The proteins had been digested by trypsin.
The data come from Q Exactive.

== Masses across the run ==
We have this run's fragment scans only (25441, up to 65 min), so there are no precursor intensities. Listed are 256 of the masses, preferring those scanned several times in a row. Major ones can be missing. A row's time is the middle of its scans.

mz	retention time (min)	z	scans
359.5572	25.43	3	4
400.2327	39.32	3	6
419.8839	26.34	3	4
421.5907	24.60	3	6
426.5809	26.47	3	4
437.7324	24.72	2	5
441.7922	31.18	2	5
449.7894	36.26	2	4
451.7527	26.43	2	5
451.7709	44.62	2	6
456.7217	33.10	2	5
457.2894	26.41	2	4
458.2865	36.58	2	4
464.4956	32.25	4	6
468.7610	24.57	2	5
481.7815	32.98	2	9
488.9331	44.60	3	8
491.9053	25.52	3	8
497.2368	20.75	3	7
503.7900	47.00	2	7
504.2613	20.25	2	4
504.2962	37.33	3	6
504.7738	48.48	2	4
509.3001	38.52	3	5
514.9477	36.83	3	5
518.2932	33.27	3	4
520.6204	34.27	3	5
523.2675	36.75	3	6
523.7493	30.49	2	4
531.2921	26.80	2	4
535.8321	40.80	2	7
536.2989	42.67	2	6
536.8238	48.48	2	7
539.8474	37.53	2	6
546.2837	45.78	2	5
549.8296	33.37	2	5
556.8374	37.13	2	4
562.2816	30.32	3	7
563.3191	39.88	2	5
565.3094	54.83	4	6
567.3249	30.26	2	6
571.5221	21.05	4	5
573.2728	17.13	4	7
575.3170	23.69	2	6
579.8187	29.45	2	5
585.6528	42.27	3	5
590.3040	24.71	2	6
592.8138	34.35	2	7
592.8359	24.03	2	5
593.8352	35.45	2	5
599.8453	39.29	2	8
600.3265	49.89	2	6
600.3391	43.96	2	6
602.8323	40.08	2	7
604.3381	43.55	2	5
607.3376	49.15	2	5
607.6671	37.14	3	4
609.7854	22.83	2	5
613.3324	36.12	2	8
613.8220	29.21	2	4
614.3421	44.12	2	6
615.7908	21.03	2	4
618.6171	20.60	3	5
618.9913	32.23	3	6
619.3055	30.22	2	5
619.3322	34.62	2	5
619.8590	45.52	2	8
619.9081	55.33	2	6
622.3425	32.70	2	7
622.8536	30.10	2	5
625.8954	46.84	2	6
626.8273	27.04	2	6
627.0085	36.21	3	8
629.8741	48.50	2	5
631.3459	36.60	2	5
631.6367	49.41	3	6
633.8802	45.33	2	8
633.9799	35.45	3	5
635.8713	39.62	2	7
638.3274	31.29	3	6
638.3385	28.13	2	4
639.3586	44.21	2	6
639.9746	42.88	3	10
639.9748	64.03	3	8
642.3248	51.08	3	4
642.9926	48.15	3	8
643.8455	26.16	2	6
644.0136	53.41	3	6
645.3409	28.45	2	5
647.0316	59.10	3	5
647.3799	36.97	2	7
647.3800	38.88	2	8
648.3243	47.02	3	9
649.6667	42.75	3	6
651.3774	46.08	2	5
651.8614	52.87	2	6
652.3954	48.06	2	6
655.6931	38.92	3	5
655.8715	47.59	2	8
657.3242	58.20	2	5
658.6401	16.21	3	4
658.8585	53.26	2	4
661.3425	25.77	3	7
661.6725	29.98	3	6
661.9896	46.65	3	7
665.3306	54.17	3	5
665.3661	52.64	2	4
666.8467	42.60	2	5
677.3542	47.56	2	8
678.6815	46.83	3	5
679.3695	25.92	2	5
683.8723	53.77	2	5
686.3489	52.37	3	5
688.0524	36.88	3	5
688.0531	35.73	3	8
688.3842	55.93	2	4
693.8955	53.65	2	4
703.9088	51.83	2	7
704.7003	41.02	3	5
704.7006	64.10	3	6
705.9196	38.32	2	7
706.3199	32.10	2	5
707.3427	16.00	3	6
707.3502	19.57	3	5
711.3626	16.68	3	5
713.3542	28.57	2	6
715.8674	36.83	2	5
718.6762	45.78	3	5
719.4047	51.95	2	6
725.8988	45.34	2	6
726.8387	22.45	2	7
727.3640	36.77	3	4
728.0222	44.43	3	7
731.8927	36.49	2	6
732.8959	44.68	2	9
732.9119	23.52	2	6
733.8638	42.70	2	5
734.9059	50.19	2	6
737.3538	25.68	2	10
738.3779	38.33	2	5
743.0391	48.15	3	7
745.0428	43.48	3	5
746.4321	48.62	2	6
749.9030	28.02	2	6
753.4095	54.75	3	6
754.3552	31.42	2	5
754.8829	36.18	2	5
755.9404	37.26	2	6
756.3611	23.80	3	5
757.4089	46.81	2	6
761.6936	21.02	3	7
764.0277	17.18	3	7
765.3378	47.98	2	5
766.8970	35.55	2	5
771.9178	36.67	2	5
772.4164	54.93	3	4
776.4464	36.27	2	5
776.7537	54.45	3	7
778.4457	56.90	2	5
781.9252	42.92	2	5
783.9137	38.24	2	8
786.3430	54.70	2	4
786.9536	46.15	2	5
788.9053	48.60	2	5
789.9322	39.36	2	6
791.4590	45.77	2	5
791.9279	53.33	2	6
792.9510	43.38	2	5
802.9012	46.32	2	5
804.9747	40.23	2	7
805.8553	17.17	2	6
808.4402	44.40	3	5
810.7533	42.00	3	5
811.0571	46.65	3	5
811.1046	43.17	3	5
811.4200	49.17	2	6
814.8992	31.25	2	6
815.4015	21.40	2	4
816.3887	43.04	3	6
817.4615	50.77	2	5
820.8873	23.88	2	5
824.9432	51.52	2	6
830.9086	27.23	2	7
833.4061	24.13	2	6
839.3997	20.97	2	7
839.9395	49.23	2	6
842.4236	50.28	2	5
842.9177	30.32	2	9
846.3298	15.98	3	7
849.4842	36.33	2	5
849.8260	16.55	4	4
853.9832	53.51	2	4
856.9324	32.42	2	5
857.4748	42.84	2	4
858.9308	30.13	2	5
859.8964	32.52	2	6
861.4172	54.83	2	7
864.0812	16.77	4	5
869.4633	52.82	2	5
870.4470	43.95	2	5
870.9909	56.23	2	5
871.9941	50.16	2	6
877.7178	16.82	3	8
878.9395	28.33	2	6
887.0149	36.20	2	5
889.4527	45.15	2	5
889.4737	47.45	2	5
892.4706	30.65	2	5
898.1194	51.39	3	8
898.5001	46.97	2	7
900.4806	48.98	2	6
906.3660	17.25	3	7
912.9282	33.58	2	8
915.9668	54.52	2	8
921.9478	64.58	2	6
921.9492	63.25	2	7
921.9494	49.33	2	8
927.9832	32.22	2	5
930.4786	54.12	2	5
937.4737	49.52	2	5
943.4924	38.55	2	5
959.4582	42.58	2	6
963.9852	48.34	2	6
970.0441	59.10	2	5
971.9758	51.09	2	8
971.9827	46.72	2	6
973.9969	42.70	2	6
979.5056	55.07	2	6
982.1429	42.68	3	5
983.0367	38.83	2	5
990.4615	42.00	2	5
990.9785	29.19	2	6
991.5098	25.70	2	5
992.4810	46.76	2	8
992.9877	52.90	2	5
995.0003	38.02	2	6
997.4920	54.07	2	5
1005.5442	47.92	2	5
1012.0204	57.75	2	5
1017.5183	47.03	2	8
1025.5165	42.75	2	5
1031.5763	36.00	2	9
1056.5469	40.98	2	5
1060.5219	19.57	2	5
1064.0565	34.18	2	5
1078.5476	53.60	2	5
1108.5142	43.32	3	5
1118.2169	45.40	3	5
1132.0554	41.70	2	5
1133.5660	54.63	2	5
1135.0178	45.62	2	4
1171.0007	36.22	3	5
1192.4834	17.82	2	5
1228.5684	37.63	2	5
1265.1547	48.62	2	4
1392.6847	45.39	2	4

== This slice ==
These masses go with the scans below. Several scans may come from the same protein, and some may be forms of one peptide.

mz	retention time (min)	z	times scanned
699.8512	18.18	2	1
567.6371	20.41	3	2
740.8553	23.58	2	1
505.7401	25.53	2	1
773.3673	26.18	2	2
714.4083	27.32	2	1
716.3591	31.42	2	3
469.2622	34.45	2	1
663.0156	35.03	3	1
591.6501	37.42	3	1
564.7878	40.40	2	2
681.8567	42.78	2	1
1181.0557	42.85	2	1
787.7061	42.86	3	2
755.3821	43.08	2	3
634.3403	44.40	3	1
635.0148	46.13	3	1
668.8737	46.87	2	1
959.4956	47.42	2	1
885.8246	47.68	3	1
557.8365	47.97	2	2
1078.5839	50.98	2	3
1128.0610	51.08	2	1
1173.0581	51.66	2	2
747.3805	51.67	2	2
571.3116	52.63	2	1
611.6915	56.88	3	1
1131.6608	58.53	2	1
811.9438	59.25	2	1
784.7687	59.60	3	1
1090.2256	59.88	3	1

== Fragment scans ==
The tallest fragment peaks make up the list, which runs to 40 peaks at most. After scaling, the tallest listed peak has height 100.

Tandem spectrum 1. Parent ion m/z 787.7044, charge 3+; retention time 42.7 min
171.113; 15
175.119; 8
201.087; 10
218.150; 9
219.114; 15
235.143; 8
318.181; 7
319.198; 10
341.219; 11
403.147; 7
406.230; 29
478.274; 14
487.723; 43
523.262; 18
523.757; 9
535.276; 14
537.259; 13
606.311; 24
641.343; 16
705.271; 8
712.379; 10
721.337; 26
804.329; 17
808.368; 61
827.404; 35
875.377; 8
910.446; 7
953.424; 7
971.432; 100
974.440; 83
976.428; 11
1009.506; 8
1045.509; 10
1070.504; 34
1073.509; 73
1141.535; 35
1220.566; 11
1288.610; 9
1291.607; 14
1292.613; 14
Rank 1: AVVAHYADM(ox)VFAVYSDAESTAK, probability 0.99
Marked peaks: 171.113 [b2]; 201.087 [internal-AE]; 218.150 [y2]; 219.114 [internal-FA]; 318.181 [internal-VFA]; 319.198 [y3]; 341.219 [b4]; 403.147 [internal-SDAE]; 406.230 [y4]; 478.274 [b5]; 487.723 [b9^2+]; 535.276 [y5]; 537.259 [b10^2+]; 606.311 [y6]; 641.343 [b6]; 712.379 [b7]; 721.337 [y7]; 808.368 [y8]; 827.404 [b8]; 910.446 [b9-CH4SO]; 953.424 [y9-H2O]; 971.432 [y9]; 974.440 [b9]; 1009.506 [b10-CH4SO]; 1045.509 [a10]; 1070.504 [y10]; 1073.509 [b10]; 1141.535 [y11]; 1220.566 [b11]; 1288.610 [y12]; 1291.607 [b12]; 1292.613 [b12 isotope]

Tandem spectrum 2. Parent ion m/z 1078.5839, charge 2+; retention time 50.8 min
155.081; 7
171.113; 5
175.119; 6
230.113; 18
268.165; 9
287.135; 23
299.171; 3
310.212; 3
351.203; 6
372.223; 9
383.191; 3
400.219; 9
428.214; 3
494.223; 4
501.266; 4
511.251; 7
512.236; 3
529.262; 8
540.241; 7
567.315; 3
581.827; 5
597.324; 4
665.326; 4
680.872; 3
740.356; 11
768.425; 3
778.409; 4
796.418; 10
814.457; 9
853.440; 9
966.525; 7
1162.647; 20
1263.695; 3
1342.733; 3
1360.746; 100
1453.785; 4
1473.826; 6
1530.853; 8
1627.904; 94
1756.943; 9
Rank 1: TQGLEPGLPTPVIITVYSDR, probability 0.99
Marked peaks: 155.081 [internal-PG]; 171.113 [internal-GL]; 175.119 [y1]; 230.113 [b2]; 268.165 [internal-PGL]; 287.135 [b3]; 299.171 [internal-QGL]; 310.212 [internal-PVI]; 372.223 [a4]; 383.191 [b4-NH3]; 400.219 [b4]; 428.214 [internal-QGLE]; 501.266 [a5]; 511.251 [b5-H2O]; 512.236 [b5-NH3]; 529.262 [b5]; 540.241 [y4]; 581.827 [y10^2+]; 665.326 [b7-H2O]; 680.872 [y12^2+]; 740.356 [y6]; 768.425 [a8]; 778.409 [b8-H2O]; 796.418 [b8]; 814.457 [y15^2+]; 853.440 [y7]; 966.525 [y8]; 1162.647 [y10]; 1263.695 [y11]; 1342.733 [y12-H2O]; 1360.746 [y12]; 1473.826 [y13]; 1530.853 [y14]; 1627.904 [y15]; 1756.943 [y16]

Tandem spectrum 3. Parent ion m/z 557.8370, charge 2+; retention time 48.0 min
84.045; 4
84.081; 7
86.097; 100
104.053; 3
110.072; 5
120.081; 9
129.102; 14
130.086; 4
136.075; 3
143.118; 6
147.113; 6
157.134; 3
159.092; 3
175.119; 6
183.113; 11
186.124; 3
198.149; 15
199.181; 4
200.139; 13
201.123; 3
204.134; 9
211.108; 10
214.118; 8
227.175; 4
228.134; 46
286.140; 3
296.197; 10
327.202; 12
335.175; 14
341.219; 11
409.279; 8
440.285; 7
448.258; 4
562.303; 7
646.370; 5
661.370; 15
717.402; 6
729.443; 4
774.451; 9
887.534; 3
Rank 1: LNLLVNIMGK, probability 0.99
Marked peaks: 84.081 [immonium K-NH3]; 86.097 [immonium L/I]; 104.053 [immonium M]; 129.102 [y1-H2O]; 130.086 [y1-NH3]; 147.113 [y1]; 186.124 [y2-H2O]; 199.181 [internal-LL-CO]; 200.139 [a2]; 204.134 [y2]; 211.108 [b2-NH3]; 214.118 [internal-VN]; 227.175 [internal-LL]; 228.134 [b2]; 327.202 [internal-LVN]; 335.175 [y3]; 341.219 [b3]; 440.285 [internal-NLLV]; 448.258 [y4]; 562.303 [y5]; 661.370 [y6]; 774.451 [y7]; 887.534 [y8]

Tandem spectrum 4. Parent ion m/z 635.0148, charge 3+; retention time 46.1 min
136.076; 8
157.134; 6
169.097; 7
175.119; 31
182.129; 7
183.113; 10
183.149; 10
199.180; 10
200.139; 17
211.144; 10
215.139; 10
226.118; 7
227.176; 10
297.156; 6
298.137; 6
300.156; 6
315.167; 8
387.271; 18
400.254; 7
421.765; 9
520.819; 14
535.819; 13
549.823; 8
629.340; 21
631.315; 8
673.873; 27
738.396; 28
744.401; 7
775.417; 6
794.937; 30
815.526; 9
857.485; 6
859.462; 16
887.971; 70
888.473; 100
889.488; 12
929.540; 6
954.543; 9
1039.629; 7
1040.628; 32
Rank 1: KGEIEFEVEAIRDIVR, probability 0.99
Marked peaks: 169.097 [b2-NH3]; 175.119 [y1]; 297.156 [b3-H2O]; 298.137 [b3-NH3]; 300.156 [internal-GEI]; 315.167 [b3]; 387.271 [y3]; 421.765 [y7^2+]; 535.819 [y9^2+]; 629.340 [prec-NH3^3+]; 673.873 [y11^2+]; 738.396 [y12^2+]; 794.937 [y13^2+]; 859.462 [y14^2+]; 887.971 [y15^2+]; 888.473 [y15^2+ isotope]; 954.543 [y8-NH3]

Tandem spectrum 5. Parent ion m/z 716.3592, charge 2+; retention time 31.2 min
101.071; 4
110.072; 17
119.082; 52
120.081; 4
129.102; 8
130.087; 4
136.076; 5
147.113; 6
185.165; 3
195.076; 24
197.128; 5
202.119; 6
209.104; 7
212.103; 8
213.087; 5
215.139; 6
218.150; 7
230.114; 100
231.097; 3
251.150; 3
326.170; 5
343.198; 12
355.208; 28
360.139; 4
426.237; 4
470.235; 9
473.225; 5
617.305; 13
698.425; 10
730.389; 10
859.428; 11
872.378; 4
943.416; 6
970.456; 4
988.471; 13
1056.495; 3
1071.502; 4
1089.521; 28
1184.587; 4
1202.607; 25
Rank 1: TQLTEEIFDHAK, probability 0.99
Marked peaks: 101.071 [immonium Q]; 110.072 [immonium H]; 120.081 [immonium F]; 129.102 [y1-H2O]; 130.087 [y1-NH3]; 147.113 [y1]; 197.128 [internal-LT-H2O]; 202.119 [a2]; 209.104 [internal-HA]; 212.103 [b2-H2O]; 213.087 [b2-NH3]; 215.139 [internal-LT]; 218.150 [y2]; 230.114 [b2]; 231.097 [internal-TE]; 326.170 [b3-NH3]; 343.198 [b3]; 355.208 [y3]; 360.139 [internal-TEE]; 426.237 [b4-H2O]; 470.235 [y4]; 473.225 [internal-LTEE]; 617.305 [y5]; 730.389 [y6]; 859.428 [y7]; 970.456 [y8-H2O]; 988.471 [y8]; 1071.502 [y9-H2O]; 1089.521 [y9]; 1184.587 [y10-H2O]; 1202.607 [y10]

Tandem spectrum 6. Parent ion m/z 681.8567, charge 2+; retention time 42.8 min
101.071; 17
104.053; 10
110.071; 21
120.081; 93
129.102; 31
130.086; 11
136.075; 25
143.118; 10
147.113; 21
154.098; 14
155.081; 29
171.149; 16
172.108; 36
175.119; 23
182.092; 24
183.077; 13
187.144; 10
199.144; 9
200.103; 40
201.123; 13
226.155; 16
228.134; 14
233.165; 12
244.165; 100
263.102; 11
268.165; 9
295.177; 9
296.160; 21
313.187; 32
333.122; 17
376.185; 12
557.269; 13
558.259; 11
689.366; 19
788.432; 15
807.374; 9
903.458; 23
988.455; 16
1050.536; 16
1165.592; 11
Rank 1: QALFDVSMNIPK, probability 0.99
Marked peaks: 101.071 [a1]; 104.053 [immonium M]; 120.081 [immonium F]; 129.102 [y1-H2O]; 130.086 [y1-NH3]; 147.113 [y1]; 172.108 [a2]; 182.092 [b2-H2O]; 183.077 [b2-NH3]; 200.103 [b2]; 226.155 [y2-H2O]; 228.134 [internal-NI]; 244.165 [y2]; 263.102 [internal-FD]; 295.177 [b3-H2O]; 296.160 [b3-NH3]; 313.187 [b3]; 333.122 [internal-SMN]; 376.185 [internal-LFD]; 557.269 [b5-H2O]; 558.259 [b5-NH3]; 689.366 [y6]; 788.432 [y7]; 903.458 [y8]; 988.455 [b9-H2O]; 1050.536 [y9]

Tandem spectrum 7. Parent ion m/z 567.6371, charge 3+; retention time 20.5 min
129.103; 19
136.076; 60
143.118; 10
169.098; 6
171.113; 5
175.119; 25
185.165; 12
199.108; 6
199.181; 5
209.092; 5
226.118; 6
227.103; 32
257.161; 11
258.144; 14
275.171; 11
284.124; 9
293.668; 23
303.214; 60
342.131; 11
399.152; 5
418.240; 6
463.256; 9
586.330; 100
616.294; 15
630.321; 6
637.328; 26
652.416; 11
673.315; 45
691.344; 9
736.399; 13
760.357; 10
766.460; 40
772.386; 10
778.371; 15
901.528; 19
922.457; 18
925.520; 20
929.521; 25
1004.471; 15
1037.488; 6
Rank 1: IIRPTANYVGPEDQK, probability 0.90
Marked peaks: 129.103 [y1-H2O]; 136.076 [immonium Y]; 199.181 [a2]; 257.161 [y2-H2O]; 258.144 [y2-NH3]; 275.171 [y2]; 284.124 [internal-GPE]; 342.131 [internal-PED]; 399.152 [internal-GPED]; 616.294 [y5]; 652.416 [b6]; 673.315 [y6]; 766.460 [b7]; 772.386 [y7]; 901.528 [a8]; 929.521 [b8]

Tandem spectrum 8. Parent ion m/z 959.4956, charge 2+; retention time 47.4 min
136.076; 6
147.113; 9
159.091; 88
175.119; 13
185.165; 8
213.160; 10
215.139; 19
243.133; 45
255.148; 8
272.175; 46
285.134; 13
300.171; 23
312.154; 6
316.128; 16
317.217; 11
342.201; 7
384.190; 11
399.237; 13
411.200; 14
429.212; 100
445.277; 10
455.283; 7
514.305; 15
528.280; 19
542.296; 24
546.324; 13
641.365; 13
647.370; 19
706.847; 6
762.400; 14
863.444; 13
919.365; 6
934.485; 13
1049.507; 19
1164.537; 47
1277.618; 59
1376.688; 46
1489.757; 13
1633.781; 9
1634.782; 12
Rank 1: IEWIVLDDATDTTQAVK, probability 0.99
Marked peaks: 147.113 [y1]; 159.091 [immonium W]; 185.165 [internal-IV-CO]; 213.160 [internal-IV]; 215.139 [a2]; 243.133 [b2]; 272.175 [internal-WI-CO]; 300.171 [internal-WI]; 316.128 [internal-EW]; 317.217 [y3]; 399.237 [internal-WIV]; 411.200 [b3-H2O]; 429.212 [b3]; 445.277 [y4]; 514.305 [a4]; 528.280 [internal-EWIV]; 542.296 [b4]; 546.324 [y5]; 641.365 [b5]; 647.370 [y6]; 762.400 [y7]; 863.444 [y8]; 934.485 [y9]; 1049.507 [y10]; 1164.537 [y11]; 1277.618 [y12]; 1376.688 [y13]

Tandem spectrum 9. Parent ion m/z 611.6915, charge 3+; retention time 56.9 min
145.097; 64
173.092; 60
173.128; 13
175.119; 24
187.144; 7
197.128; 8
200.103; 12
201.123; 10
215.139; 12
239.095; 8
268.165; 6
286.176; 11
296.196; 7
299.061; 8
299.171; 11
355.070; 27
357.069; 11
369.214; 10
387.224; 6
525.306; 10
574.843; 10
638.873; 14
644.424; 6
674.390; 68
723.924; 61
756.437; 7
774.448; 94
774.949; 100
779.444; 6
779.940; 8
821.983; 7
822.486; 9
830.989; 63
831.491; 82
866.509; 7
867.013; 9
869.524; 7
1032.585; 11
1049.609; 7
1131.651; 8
Rank 1: unassigned

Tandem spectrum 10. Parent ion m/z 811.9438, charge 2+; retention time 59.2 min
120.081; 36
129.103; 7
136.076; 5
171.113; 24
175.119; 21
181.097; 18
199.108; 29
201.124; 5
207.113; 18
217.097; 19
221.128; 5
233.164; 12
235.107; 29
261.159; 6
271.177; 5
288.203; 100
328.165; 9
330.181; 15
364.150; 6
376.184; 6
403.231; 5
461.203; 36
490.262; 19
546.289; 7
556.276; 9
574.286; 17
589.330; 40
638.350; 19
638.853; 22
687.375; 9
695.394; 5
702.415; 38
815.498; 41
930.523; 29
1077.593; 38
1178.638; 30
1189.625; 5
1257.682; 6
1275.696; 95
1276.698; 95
Rank 1: FSIPTFDLIVSDLR, probability 0.99
Marked peaks: 120.081 [immonium F]; 171.113 [internal-PT-CO]; 175.119 [y1]; 181.097 [internal-PT-H2O]; 199.108 [internal-PT]; 201.124 [internal-SI]; 207.113 [a2]; 217.097 [b2-H2O]; 235.107 [b2]; 271.177 [y2-NH3]; 288.203 [y2]; 330.181 [b3-H2O]; 364.150 [internal-TFD]; 376.184 [internal-FDL]; 403.231 [y3]; 461.203 [internal-PTFD]; 490.262 [y4]; 546.289 [b5]; 574.286 [internal-PTFDL]; 589.330 [y5]; 638.350 [y11^2+]; 638.853 [y11^2+ isotope]; 687.375 [internal-PTFDLI]; 702.415 [y6]; 815.498 [y7]; 930.523 [y8]; 1077.593 [y9]; 1178.638 [y10]; 1257.682 [y11-H2O]; 1275.696 [y11]; 1276.698 [y11 isotope]

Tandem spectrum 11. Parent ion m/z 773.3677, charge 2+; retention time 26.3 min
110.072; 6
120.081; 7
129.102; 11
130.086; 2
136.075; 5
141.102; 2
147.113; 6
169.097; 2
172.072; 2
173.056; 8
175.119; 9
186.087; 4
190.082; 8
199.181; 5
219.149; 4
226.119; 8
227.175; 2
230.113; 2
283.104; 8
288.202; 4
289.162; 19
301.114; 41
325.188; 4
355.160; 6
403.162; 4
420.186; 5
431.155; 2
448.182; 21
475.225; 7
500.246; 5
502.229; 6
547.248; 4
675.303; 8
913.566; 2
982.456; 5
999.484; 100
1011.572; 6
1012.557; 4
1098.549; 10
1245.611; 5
Rank 1: DGQFVPQVAEADNR, probability 0.99
Marked peaks: 120.081 [immonium F]; 173.056 [b2]; 175.119 [y1]; 186.087 [internal-GQ]; 226.119 [internal-PQ]; 283.104 [b3-H2O]; 289.162 [y2]; 301.114 [b3]; 325.188 [internal-VPQ]; 420.186 [a4]; 431.155 [b4-NH3]; 448.182 [b4]; 475.225 [y4]; 500.246 [y9^2+]; 547.248 [b5]; 675.303 [y6]; 982.456 [y9-NH3]; 999.484 [y9]; 1098.549 [y10]; 1245.611 [y11]

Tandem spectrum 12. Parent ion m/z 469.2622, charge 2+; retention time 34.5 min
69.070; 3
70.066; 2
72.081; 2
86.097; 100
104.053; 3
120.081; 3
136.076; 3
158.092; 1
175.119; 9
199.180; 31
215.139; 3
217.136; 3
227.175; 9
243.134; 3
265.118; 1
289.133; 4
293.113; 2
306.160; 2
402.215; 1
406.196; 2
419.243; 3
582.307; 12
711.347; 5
Rank 1: ILEYLMR, probability 0.99
Marked peaks: 86.097 [immonium L/I]; 104.053 [immonium M]; 136.076 [immonium Y]; 158.092 [y1-NH3]; 175.119 [y1]; 199.180 [a2]; 215.139 [internal-LE-CO]; 227.175 [b2]; 243.134 [internal-LE]; 265.118 [internal-EY-CO]; 289.133 [y2-NH3]; 293.113 [internal-EY]; 306.160 [y2]; 402.215 [y3-NH3]; 406.196 [internal-LEY]; 419.243 [y3]; 582.307 [y4]; 711.347 [y5]

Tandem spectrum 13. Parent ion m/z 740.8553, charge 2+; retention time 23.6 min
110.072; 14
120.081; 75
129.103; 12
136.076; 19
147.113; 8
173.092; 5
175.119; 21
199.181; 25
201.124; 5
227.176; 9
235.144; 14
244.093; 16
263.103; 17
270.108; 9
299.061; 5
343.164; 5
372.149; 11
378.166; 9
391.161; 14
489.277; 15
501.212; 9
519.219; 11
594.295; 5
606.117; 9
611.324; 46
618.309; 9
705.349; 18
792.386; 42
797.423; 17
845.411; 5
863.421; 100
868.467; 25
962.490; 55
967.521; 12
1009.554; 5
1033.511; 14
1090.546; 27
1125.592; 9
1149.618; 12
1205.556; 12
Rank 1: GAFDGAVASSEATAAR, probability 0.99
Marked peaks: 120.081 [immonium F]; 173.092 [internal-AT]; 175.119 [y1]; 244.093 [internal-DGA]; 263.103 [internal-FD]; 391.161 [b4]; 489.277 [y5]; 501.212 [b6-H2O]; 519.219 [b6]; 705.349 [y7]; 792.386 [y8]; 845.411 [y9-H2O]; 863.421 [y9]; 962.490 [y10]; 1090.546 [y12]
Probably mixed in: LIEGTVASVPPQGGR/2 at m/z 740.91, with 227.176 [b2]; 611.324 [y6]; 797.423 [y8]; 868.467 [y9]; 1125.592 [y12]

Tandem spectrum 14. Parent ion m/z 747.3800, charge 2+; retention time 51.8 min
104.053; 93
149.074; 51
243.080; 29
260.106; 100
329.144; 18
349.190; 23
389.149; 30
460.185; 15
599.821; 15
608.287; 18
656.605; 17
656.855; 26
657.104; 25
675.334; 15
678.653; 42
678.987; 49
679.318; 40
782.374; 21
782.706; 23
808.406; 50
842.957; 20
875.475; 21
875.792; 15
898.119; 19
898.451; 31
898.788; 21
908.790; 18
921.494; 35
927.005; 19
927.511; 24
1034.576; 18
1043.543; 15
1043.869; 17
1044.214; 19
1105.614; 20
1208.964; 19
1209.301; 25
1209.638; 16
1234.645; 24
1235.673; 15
Rank 1: MQEALISLMQMAK, probability 0.99
Marked peaks: 104.053 [immonium M]; 243.080 [b2-NH3]; 260.106 [b2]; 329.144 [internal-QEA]; 349.190 [y3]; 389.149 [b3]; 460.185 [b4]; 608.287 [y5]; 808.406 [y7]; 921.494 [y8]; 1034.576 [y9]; 1105.614 [y10]; 1234.645 [y11]

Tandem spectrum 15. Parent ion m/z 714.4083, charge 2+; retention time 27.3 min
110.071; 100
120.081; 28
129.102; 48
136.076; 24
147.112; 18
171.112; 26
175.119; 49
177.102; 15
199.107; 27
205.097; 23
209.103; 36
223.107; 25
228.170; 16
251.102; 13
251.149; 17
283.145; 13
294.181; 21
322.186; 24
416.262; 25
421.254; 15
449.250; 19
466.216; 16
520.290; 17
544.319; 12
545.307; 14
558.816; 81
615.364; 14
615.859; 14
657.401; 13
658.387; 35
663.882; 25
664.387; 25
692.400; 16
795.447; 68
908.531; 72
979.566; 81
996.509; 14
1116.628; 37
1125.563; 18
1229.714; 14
Rank 1: TPLHALHIELGAR, probability 0.99
Marked peaks: 110.071 [immonium H]; 171.112 [a2]; 175.119 [y1]; 199.107 [b2]; 209.103 [internal-HA]; 251.149 [internal-LH]; 294.181 [b3-H2O]; 322.186 [internal-LHA]; 416.262 [y4]; 421.254 [a4]; 449.250 [b4]; 520.290 [b5]; 545.307 [y5]; 558.816 [y10^2+]; 615.364 [y11^2+]; 658.387 [y6]; 663.882 [y12^2+]; 664.387 [y12^2+ isotope]; 795.447 [y7]; 908.531 [y8]; 979.566 [y9]; 1116.628 [y10]; 1229.714 [y11]

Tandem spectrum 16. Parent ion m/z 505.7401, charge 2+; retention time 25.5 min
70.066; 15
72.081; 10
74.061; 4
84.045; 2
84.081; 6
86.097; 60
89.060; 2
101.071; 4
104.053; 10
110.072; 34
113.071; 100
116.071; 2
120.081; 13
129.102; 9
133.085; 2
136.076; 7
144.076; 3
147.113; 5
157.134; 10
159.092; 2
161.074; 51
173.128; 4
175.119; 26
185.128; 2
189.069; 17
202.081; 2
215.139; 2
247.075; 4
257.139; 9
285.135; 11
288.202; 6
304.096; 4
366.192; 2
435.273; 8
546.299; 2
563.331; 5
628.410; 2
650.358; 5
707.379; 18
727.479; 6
Rank 1: GMDGSQFLR, probability 0.99
Marked peaks: 84.045 [immonium Q-NH3]; 86.097 [immonium L/I]; 101.071 [immonium Q]; 104.053 [immonium M]; 120.081 [immonium F]; 161.074 [a2]; 175.119 [y1]; 189.069 [b2]; 247.075 [internal-MD]; 288.202 [y2]; 304.096 [b3]; 435.273 [y3]; 546.299 [y4-NH3]; 563.331 [y4]; 650.358 [y5]; 707.379 [y6]

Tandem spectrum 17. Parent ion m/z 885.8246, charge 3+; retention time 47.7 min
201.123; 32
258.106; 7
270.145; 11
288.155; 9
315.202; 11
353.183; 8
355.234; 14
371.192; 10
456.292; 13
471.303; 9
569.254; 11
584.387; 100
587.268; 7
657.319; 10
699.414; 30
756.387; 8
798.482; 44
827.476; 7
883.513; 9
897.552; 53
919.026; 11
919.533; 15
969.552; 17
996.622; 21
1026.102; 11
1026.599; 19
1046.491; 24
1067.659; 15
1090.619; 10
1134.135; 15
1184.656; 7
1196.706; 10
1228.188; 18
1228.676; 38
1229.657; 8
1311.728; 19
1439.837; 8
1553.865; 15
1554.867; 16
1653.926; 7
Rank 1: SLSTSELTALVNKDEAVVVDIRPAK, probability 0.99
Marked peaks: 201.123 [b2]; 270.145 [b3-H2O]; 288.155 [b3]; 315.202 [y3]; 371.192 [b4-H2O]; 471.303 [y4]; 584.387 [y5]; 587.268 [b6-H2O]; 699.414 [y6]; 798.482 [y7]; 883.513 [y16^2+]; 897.552 [y8]; 919.026 [y17^2+]; 919.533 [y17^2+ isotope]; 969.552 [y18^2+]; 996.622 [y9]; 1026.102 [y19^2+]; 1026.599 [y19^2+ isotope]; 1067.659 [y10]; 1090.619 [y20^2+]; 1134.135 [y21^2+]; 1184.656 [y22^2+]; 1196.706 [y11]; 1311.728 [y12]; 1553.865 [y14]; 1554.867 [y14 isotope]

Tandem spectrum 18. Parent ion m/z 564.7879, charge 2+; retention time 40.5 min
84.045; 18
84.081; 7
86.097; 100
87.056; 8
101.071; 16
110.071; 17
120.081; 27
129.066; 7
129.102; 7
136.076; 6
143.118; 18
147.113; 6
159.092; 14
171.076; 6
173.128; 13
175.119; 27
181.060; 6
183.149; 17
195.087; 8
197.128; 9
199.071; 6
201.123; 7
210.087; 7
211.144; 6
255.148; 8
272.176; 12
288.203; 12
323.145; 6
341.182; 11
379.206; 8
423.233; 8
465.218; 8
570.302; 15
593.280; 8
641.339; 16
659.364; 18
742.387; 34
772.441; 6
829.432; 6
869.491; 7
Rank 1: ESGITAFFTR, probability 0.99
Marked peaks: 84.045 [immonium E-H2O]; 86.097 [immonium L/I]; 120.081 [immonium F]; 175.119 [y1]; 199.071 [b2-H2O]; 423.233 [y3]; 570.302 [y4]; 641.339 [y5]; 742.387 [y6]

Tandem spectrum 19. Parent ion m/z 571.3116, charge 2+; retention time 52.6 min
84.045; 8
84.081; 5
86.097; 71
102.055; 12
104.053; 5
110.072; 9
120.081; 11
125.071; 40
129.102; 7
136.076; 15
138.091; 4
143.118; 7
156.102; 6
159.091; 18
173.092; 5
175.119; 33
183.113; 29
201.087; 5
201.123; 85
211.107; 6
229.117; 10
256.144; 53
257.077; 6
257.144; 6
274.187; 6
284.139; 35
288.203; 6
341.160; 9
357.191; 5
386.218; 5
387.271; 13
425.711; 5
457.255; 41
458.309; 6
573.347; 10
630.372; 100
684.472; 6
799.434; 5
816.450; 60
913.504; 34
Rank 1: EVPWGWLVR, probability 0.99
Marked peaks: 84.045 [immonium E-H2O]; 86.097 [immonium L/I]; 102.055 [a1]; 159.091 [immonium W]; 175.119 [y1]; 201.123 [a2]; 211.107 [b2-H2O]; 229.117 [b2]; 256.144 [internal-PW-CO]; 274.187 [y2]; 284.139 [internal-PW]; 341.160 [internal-PWG]; 357.191 [internal-GWL]; 387.271 [y3]; 457.255 [y7^2+]; 573.347 [y4]; 630.372 [y5]; 816.450 [y6]; 913.504 [y7]

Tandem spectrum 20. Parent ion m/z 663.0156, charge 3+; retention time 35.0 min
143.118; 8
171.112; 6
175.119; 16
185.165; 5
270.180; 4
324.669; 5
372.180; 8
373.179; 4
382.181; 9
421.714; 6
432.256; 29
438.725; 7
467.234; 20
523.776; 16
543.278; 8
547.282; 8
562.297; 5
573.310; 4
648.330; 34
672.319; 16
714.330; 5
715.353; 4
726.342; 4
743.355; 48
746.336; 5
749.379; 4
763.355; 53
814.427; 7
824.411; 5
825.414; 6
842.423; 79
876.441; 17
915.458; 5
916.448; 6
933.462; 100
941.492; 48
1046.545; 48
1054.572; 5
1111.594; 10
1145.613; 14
Rank 1: KGDEIEAVVLGIDTDKER, probability 0.99
Marked peaks: 143.118 [internal-AV-CO]; 171.112 [internal-AV]; 175.119 [y1]; 270.180 [internal-AVV]; 324.669 [y5^2+]; 372.180 [b7^2+]; 373.179 [y6-H2O^2+]; 382.181 [y6^2+]; 421.714 [b8^2+]; 432.256 [y3]; 438.725 [y7^2+]; 467.234 [y8^2+]; 523.776 [y9^2+]; 543.278 [b5]; 547.282 [y4]; 573.310 [y10^2+]; 648.330 [y5]; 672.319 [b6]; 743.355 [b7]; 746.336 [y6-NH3]; 763.355 [y6]; 814.427 [a8]; 824.411 [b8-H2O]; 842.423 [b8]; 876.441 [y7]; 915.458 [y8-H2O]; 933.462 [y8]; 941.492 [b9]; 1046.545 [y9]; 1054.572 [b10]; 1111.594 [b11]; 1145.613 [y10]

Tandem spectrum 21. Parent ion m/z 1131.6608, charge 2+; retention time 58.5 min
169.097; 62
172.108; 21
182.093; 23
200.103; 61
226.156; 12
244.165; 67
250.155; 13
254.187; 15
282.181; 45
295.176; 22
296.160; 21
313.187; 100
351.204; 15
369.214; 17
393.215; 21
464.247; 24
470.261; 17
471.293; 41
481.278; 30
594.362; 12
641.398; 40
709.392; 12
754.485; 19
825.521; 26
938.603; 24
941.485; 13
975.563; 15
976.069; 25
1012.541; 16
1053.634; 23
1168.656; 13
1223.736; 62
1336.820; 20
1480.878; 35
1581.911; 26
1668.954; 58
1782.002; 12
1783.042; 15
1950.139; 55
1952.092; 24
Rank 1: QAIPAISTGSLGLDIALGIGGLPK, probability 0.99
Marked peaks: 169.097 [internal-PA]; 172.108 [a2]; 182.093 [b2-H2O]; 200.103 [b2]; 226.156 [y2-H2O]; 244.165 [y2]; 282.181 [internal-AIP]; 295.176 [b3-H2O]; 296.160 [b3-NH3]; 313.187 [b3]; 369.214 [internal-PAIS]; 393.215 [b4-NH3]; 464.247 [b5-NH3]; 470.261 [internal-PAIST]; 471.293 [y5]; 481.278 [b5]; 594.362 [b6]; 641.398 [y7]; 754.485 [y8]; 825.521 [y9]; 938.603 [y10]; 975.563 [y21^2+]; 976.069 [y21^2+ isotope]; 1053.634 [y11]; 1223.736 [y13]; 1336.820 [y14]; 1480.878 [y16]; 1581.911 [y17]; 1668.954 [y18]; 1950.139 [y21]

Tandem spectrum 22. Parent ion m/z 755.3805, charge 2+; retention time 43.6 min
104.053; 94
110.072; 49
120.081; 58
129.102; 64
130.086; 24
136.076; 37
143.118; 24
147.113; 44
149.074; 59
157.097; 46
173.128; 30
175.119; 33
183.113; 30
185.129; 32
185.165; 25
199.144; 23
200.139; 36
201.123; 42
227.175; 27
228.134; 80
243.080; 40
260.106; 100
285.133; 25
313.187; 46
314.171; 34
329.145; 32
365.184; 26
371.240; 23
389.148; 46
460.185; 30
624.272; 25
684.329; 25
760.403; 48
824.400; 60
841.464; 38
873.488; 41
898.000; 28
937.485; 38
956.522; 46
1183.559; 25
Against scan 14, this peptide measures about 16.00 Da heavier. Shared peaks include that scan's b2, b3 and b4. Moved by the same mass: that scan's y3 to 365.184, y7 to 824.400, y8 to 937.485.
Rank 1: MQEALISLMQM(ox)AK, probability 0.85 or MQEALISLM(ox)QMAK, probability 0.15
Marked peaks, assuming the first: 104.053 [immonium M]; 129.102 [y1-H2O]; 130.086 [y1-NH3]; 147.113 [y1]; 200.139 [y2-H2O]; 201.123 [y2-NH3]; 243.080 [b2-NH3]; 260.106 [b2]; 314.171 [internal-EAL]; 329.145 [internal-QEA]; 365.184 [y3]; 389.148 [b3]; 460.185 [b4]; 760.403 [y7-CH4SO]; 824.400 [y7]; 873.488 [y8-CH4SO]; 937.485 [y8]

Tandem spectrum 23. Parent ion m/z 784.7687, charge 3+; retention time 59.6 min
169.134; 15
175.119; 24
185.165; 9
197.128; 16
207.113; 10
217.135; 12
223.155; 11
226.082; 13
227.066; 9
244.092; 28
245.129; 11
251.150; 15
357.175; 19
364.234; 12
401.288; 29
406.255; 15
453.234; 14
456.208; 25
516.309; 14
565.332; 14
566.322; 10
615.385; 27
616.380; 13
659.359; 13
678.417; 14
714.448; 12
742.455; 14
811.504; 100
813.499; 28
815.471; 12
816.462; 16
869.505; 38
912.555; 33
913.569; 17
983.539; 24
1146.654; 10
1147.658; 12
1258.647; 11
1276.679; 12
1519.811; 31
Rank 1: QDILLLHPFESFTPVVDLLR, probability 0.99
Marked peaks: 169.134 [internal-PV-CO]; 175.119 [y1]; 197.128 [internal-PV]; 217.135 [internal-PF-CO]; 223.155 [internal-LH-CO]; 226.082 [b2-H2O]; 227.066 [b2-NH3]; 244.092 [b2]; 245.129 [internal-PF]; 251.150 [internal-LH]; 357.175 [b3]; 364.234 [internal-LLH]; 401.288 [y3]; 406.255 [y7^2+]; 453.234 [b4-NH3]; 516.309 [y4]; 565.332 [b5-H2O]; 566.322 [b5-NH3]; 615.385 [y5]; 678.417 [b6-H2O]; 714.448 [y6]; 811.504 [y7]; 815.471 [b7-H2O]; 816.462 [b7-NH3]; 912.555 [y8]; 1146.654 [y10]; 1147.658 [y10 isotope]; 1258.647 [y11-NH3]; 1519.811 [y13]

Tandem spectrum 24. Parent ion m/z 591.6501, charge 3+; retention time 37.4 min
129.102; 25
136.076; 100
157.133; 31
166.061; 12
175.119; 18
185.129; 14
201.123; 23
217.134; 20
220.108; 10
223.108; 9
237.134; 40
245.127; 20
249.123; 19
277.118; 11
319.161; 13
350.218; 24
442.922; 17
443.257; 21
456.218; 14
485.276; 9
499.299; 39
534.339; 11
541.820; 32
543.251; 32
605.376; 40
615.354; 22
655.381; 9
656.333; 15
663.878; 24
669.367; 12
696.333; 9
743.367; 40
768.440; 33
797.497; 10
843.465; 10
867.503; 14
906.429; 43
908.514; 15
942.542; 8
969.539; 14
Rank 1: VHLLAAYVYSLSHGDK, probability 0.99
Marked peaks: 129.102 [y1-H2O]; 136.076 [immonium Y]; 157.133 [internal-LA-CO]; 185.129 [internal-LA]; 201.123 [internal-SL]; 237.134 [b2]; 319.161 [y3]; 350.218 [b3]; 456.218 [y4]; 534.339 [b5]; 543.251 [y5]; 605.376 [b6]; 656.333 [y6]; 743.367 [y7]; 768.440 [b7]; 867.503 [b8]; 906.429 [y8]

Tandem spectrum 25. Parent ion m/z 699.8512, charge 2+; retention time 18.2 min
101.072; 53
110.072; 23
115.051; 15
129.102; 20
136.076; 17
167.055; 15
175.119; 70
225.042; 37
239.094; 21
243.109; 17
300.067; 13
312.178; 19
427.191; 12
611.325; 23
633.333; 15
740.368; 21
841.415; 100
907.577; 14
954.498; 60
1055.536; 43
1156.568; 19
Rank 1: GGQTTLTEAEVHR, probability 0.99
Marked peaks: 101.072 [immonium Q]; 110.072 [immonium H]; 115.051 [b2]; 175.119 [y1]; 243.109 [b3]; 312.178 [y2]; 427.191 [b5-H2O]; 611.325 [y5]; 740.368 [y6]; 841.415 [y7]; 954.498 [y8]

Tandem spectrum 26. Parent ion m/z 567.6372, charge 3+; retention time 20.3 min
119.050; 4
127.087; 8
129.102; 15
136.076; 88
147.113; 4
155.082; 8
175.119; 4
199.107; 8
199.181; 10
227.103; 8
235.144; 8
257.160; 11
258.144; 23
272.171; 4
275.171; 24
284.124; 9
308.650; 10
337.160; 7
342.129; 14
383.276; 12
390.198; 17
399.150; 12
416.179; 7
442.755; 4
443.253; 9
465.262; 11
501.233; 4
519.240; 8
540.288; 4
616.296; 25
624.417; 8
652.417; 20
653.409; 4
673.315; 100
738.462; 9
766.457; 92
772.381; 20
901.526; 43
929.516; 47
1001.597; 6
Same precursor as scan 7 and at about the same time. The peaks in common include that scan's b6, b7, b8, y2, y5, y6 and y7.
Rank 1: IIRPTANYVGPEDQK, probability 0.99
Marked peaks: 127.087 [internal-GP-CO]; 129.102 [y1-H2O]; 136.076 [immonium Y]; 147.113 [y1]; 155.082 [internal-GP]; 199.107 [internal-PT]; 199.181 [a2]; 227.103 [internal-PE]; 257.160 [y2-H2O]; 258.144 [y2-NH3]; 275.171 [y2]; 284.124 [internal-GPE]; 308.650 [y5^2+]; 337.160 [y6^2+]; 342.129 [internal-PED]; 383.276 [b3]; 390.198 [y3]; 399.150 [internal-GPED]; 465.262 [b8^2+]; 501.233 [y4-H2O]; 519.240 [y4]; 616.296 [y5]; 624.417 [a6]; 652.417 [b6]; 673.315 [y6]; 738.462 [a7]; 766.457 [b7]; 772.381 [y7]; 901.526 [a8]; 929.516 [b8]

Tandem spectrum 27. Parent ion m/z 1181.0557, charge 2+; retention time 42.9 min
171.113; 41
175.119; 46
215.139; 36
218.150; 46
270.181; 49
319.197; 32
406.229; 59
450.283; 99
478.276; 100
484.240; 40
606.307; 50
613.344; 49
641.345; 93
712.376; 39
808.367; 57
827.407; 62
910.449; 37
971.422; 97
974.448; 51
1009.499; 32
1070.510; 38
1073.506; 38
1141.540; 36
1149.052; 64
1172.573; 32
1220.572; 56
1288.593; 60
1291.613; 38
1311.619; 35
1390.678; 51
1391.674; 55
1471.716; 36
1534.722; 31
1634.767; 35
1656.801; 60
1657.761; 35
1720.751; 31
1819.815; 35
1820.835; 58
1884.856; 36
Same neutral mass as scan 1, in a different charge state and at about the same time. Recurring here: that scan's y3, y4, y6, y8, y9, y10, y11 and y12.
Rank 1: AVVAHYADM(ox)VFAVYSDAESTAK, probability 0.99
Marked peaks: 171.113 [b2]; 218.150 [y2]; 270.181 [b3]; 319.197 [y3]; 406.229 [y4]; 450.283 [a5]; 478.276 [b5]; 606.307 [y6]; 613.344 [a6]; 641.345 [b6]; 712.376 [b7]; 808.367 [y8]; 827.407 [b8]; 971.422 [y9]; 974.448 [b9]; 1070.510 [y10]; 1073.506 [b10]; 1141.540 [y11]; 1149.052 [prec-CH4SO^2+]; 1220.572 [b11]; 1288.593 [y12]; 1291.613 [b12]; 1390.678 [b13]; 1391.674 [b13 isotope]; 1534.722 [y14]

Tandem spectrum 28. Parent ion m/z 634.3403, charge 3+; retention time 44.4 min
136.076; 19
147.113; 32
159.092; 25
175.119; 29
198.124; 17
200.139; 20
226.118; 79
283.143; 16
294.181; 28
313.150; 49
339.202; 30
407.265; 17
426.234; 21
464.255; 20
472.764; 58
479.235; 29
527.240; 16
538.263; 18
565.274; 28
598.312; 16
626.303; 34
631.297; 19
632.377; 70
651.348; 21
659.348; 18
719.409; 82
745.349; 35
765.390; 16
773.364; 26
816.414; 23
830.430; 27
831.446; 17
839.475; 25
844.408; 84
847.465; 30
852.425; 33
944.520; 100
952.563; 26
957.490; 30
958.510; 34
Rank 1: VNAGHFFALPQSPQLFK, probability 0.99
Marked peaks: 147.113 [y1]; 198.124 [internal-PQ-CO]; 226.118 [internal-PQ]; 294.181 [y2]; 313.150 [internal-PQS]; 339.202 [internal-LPQ]; 407.265 [y3]; 426.234 [internal-LPQS]; 472.764 [y8^2+]; 479.235 [b5]; 538.263 [internal-PQSPQ]; 598.312 [a6]; 626.303 [b6]; 632.377 [y5]; 651.348 [internal-PQSPQL]; 719.409 [y6]; 773.364 [b7]; 816.414 [a8]; 844.408 [b8]; 847.465 [y7]; 944.520 [y8]; 957.490 [b9]

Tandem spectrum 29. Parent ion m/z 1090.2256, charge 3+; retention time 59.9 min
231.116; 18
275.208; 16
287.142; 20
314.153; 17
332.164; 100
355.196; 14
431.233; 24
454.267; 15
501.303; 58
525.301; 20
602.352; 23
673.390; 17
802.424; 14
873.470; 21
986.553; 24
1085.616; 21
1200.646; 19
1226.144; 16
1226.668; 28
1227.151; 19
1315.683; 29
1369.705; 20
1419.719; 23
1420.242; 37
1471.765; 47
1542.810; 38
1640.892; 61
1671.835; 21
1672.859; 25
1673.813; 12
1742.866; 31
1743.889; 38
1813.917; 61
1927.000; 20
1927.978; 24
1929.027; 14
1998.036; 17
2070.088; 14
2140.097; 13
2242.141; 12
Rank 1: TVMVTGDNPLTAAAIAAEAGVDDVLAEATPEKK, probability 0.99
Marked peaks: 231.116 [internal-VM]; 275.208 [y2]; 314.153 [b3-H2O]; 332.164 [b3]; 355.196 [internal-PEK]; 431.233 [b4]; 454.267 [internal-PLTAA]; 501.303 [y4]; 525.301 [internal-PLTAAA]; 602.352 [y5]; 673.390 [y6]; 802.424 [y7]; 873.470 [y8]; 986.553 [y9]; 1085.616 [y10]; 1200.646 [y11]; 1226.144 [y25^2+]; 1315.683 [y12]; 1419.719 [y29^2+]; 1471.765 [y14]; 1542.810 [y15]; 1671.835 [y16]; 1742.866 [y17]; 1813.917 [y18]; 1927.000 [y19]; 1998.036 [y20]; 2140.097 [y22]

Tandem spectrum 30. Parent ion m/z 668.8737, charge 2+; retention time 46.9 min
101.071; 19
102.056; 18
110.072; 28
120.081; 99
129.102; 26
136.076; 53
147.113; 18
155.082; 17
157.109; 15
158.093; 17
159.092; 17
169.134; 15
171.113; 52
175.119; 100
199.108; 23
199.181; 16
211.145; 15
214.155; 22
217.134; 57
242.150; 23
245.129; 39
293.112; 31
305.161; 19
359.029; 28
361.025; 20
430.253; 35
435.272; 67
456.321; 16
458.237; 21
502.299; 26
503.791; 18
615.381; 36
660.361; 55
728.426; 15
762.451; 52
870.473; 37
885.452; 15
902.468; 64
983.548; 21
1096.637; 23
Rank 1: RFEQLIDIFR, probability 0.60
Marked peaks: 101.071 [immonium Q]; 102.056 [immonium E]; 120.081 [immonium F]; 157.109 [y1-H2O]; 158.093 [y1-NH3]; 175.119 [y1]; 305.161 [y2-NH3]; 435.272 [y3]; 660.361 [prec-NH3^2+]; 885.452 [b7-NH3]; 902.468 [b7]

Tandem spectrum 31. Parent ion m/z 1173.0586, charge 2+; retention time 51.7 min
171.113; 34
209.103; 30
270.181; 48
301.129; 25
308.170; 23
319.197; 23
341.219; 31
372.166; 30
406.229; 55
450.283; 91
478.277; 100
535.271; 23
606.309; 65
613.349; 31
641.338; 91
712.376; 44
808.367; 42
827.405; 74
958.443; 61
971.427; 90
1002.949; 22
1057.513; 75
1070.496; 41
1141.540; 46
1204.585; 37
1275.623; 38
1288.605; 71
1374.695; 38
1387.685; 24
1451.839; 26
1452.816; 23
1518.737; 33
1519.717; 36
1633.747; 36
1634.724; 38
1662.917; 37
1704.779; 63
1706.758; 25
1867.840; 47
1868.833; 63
Compared with scan 1, the neutral mass is about 15.99 Da lighter. Shared peaks include scan 1's y4, y5, y6, y8, y9, y10, y11 and y12. Shifted by that mass: scan 1's b9 to 958.443, b10 to 1057.513, b11 to 1204.585, b12 to 1275.623.
Rank 1: AVVAHYADMVFAVYSDAESTAK, probability 0.99
Marked peaks: 171.113 [b2]; 209.103 [internal-AH]; 270.181 [b3]; 301.129 [internal-HY]; 308.170 [internal-VAH]; 319.197 [y3]; 341.219 [b4]; 372.166 [internal-AHY]; 406.229 [y4]; 450.283 [a5]; 478.277 [b5]; 535.271 [y5]; 606.309 [y6]; 613.349 [a6]; 641.338 [b6]; 712.376 [b7]; 808.367 [y8]; 827.405 [b8]; 958.443 [b9]; 971.427 [y9]; 1002.949 [y18^2+]; 1057.513 [b10]; 1070.496 [y10]; 1141.540 [y11]; 1204.585 [b11]; 1275.623 [b12]; 1288.605 [y12]; 1374.695 [b13]; 1387.685 [y13]; 1633.747 [y15]; 1704.779 [y16]; 1867.840 [y17]; 1868.833 [y17 isotope]

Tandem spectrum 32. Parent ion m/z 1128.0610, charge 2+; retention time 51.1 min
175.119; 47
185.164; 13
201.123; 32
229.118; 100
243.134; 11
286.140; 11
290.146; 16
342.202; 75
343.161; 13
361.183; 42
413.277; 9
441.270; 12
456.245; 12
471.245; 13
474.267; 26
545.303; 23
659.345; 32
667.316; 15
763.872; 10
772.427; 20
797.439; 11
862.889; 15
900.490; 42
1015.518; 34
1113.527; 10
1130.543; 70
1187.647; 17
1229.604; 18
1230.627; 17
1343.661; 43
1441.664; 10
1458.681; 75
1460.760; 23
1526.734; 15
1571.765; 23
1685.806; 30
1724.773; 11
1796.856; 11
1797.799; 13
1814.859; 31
Rank 1: VELVENLDNVDDQLNALADR, probability 0.99
Marked peaks: 175.119 [y1]; 201.123 [a2]; 229.118 [b2]; 243.134 [internal-EL]; 290.146 [y2]; 342.202 [b3]; 343.161 [internal-VEN]; 361.183 [y3]; 413.277 [a4]; 441.270 [b4]; 456.245 [internal-LVEN]; 471.245 [internal-ELVE]; 474.267 [y4]; 545.303 [y5]; 659.345 [y6]; 772.427 [y7]; 797.439 [b7]; 900.490 [y8]; 1015.518 [y9]; 1130.543 [y10]; 1229.604 [y11]; 1343.661 [y12]; 1441.664 [y13-NH3]; 1458.681 [y13]; 1571.765 [y14]; 1685.806 [y15]; 1814.859 [y16]

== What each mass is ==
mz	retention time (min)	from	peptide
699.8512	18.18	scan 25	GGQTTLTEAEVHR
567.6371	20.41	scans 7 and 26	IIRPTANYVGPEDQK
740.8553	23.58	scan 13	GAFDGAVASSEATAAR
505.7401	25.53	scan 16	GMDGSQFLR
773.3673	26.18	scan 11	DGQFVPQVAEADNR
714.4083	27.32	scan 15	TPLHALHIELGAR
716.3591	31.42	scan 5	TQLTEEIFDHAK
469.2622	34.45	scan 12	ILEYLMR
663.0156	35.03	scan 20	KGDEIEAVVLGIDTDKER
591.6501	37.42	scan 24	VHLLAAYVYSLSHGDK
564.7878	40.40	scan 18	ESGITAFFTR
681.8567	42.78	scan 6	QALFDVSMNIPK
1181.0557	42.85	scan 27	AVVAHYADM(ox)VFAVYSDAESTAK
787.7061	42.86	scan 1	AVVAHYADM(ox)VFAVYSDAESTAK
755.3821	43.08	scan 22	MQEALISLMQM(ox)AK (site uncertain)
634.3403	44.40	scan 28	VNAGHFFALPQSPQLFK
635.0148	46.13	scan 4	KGEIEFEVEAIRDIVR
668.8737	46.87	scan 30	RFEQLIDIFR (uncertain)
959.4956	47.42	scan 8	IEWIVLDDATDTTQAVK
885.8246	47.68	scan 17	SLSTSELTALVNKDEAVVVDIRPAK
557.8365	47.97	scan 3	LNLLVNIMGK
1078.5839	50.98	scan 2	TQGLEPGLPTPVIITVYSDR
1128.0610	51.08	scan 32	VELVENLDNVDDQLNALADR
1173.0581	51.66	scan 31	AVVAHYADMVFAVYSDAESTAK
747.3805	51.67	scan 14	MQEALISLMQMAK
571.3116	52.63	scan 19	EVPWGWLVR
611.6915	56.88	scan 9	no label
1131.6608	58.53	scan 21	QAIPAISTGSLGLDIALGIGGLPK
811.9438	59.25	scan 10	FSIPTFDLIVSDLR
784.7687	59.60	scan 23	QDILLLHPFESFTPVVDLLR
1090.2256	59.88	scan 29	TVMVTGDNPLTAAAIAAEAGVDDVLAEATPEKK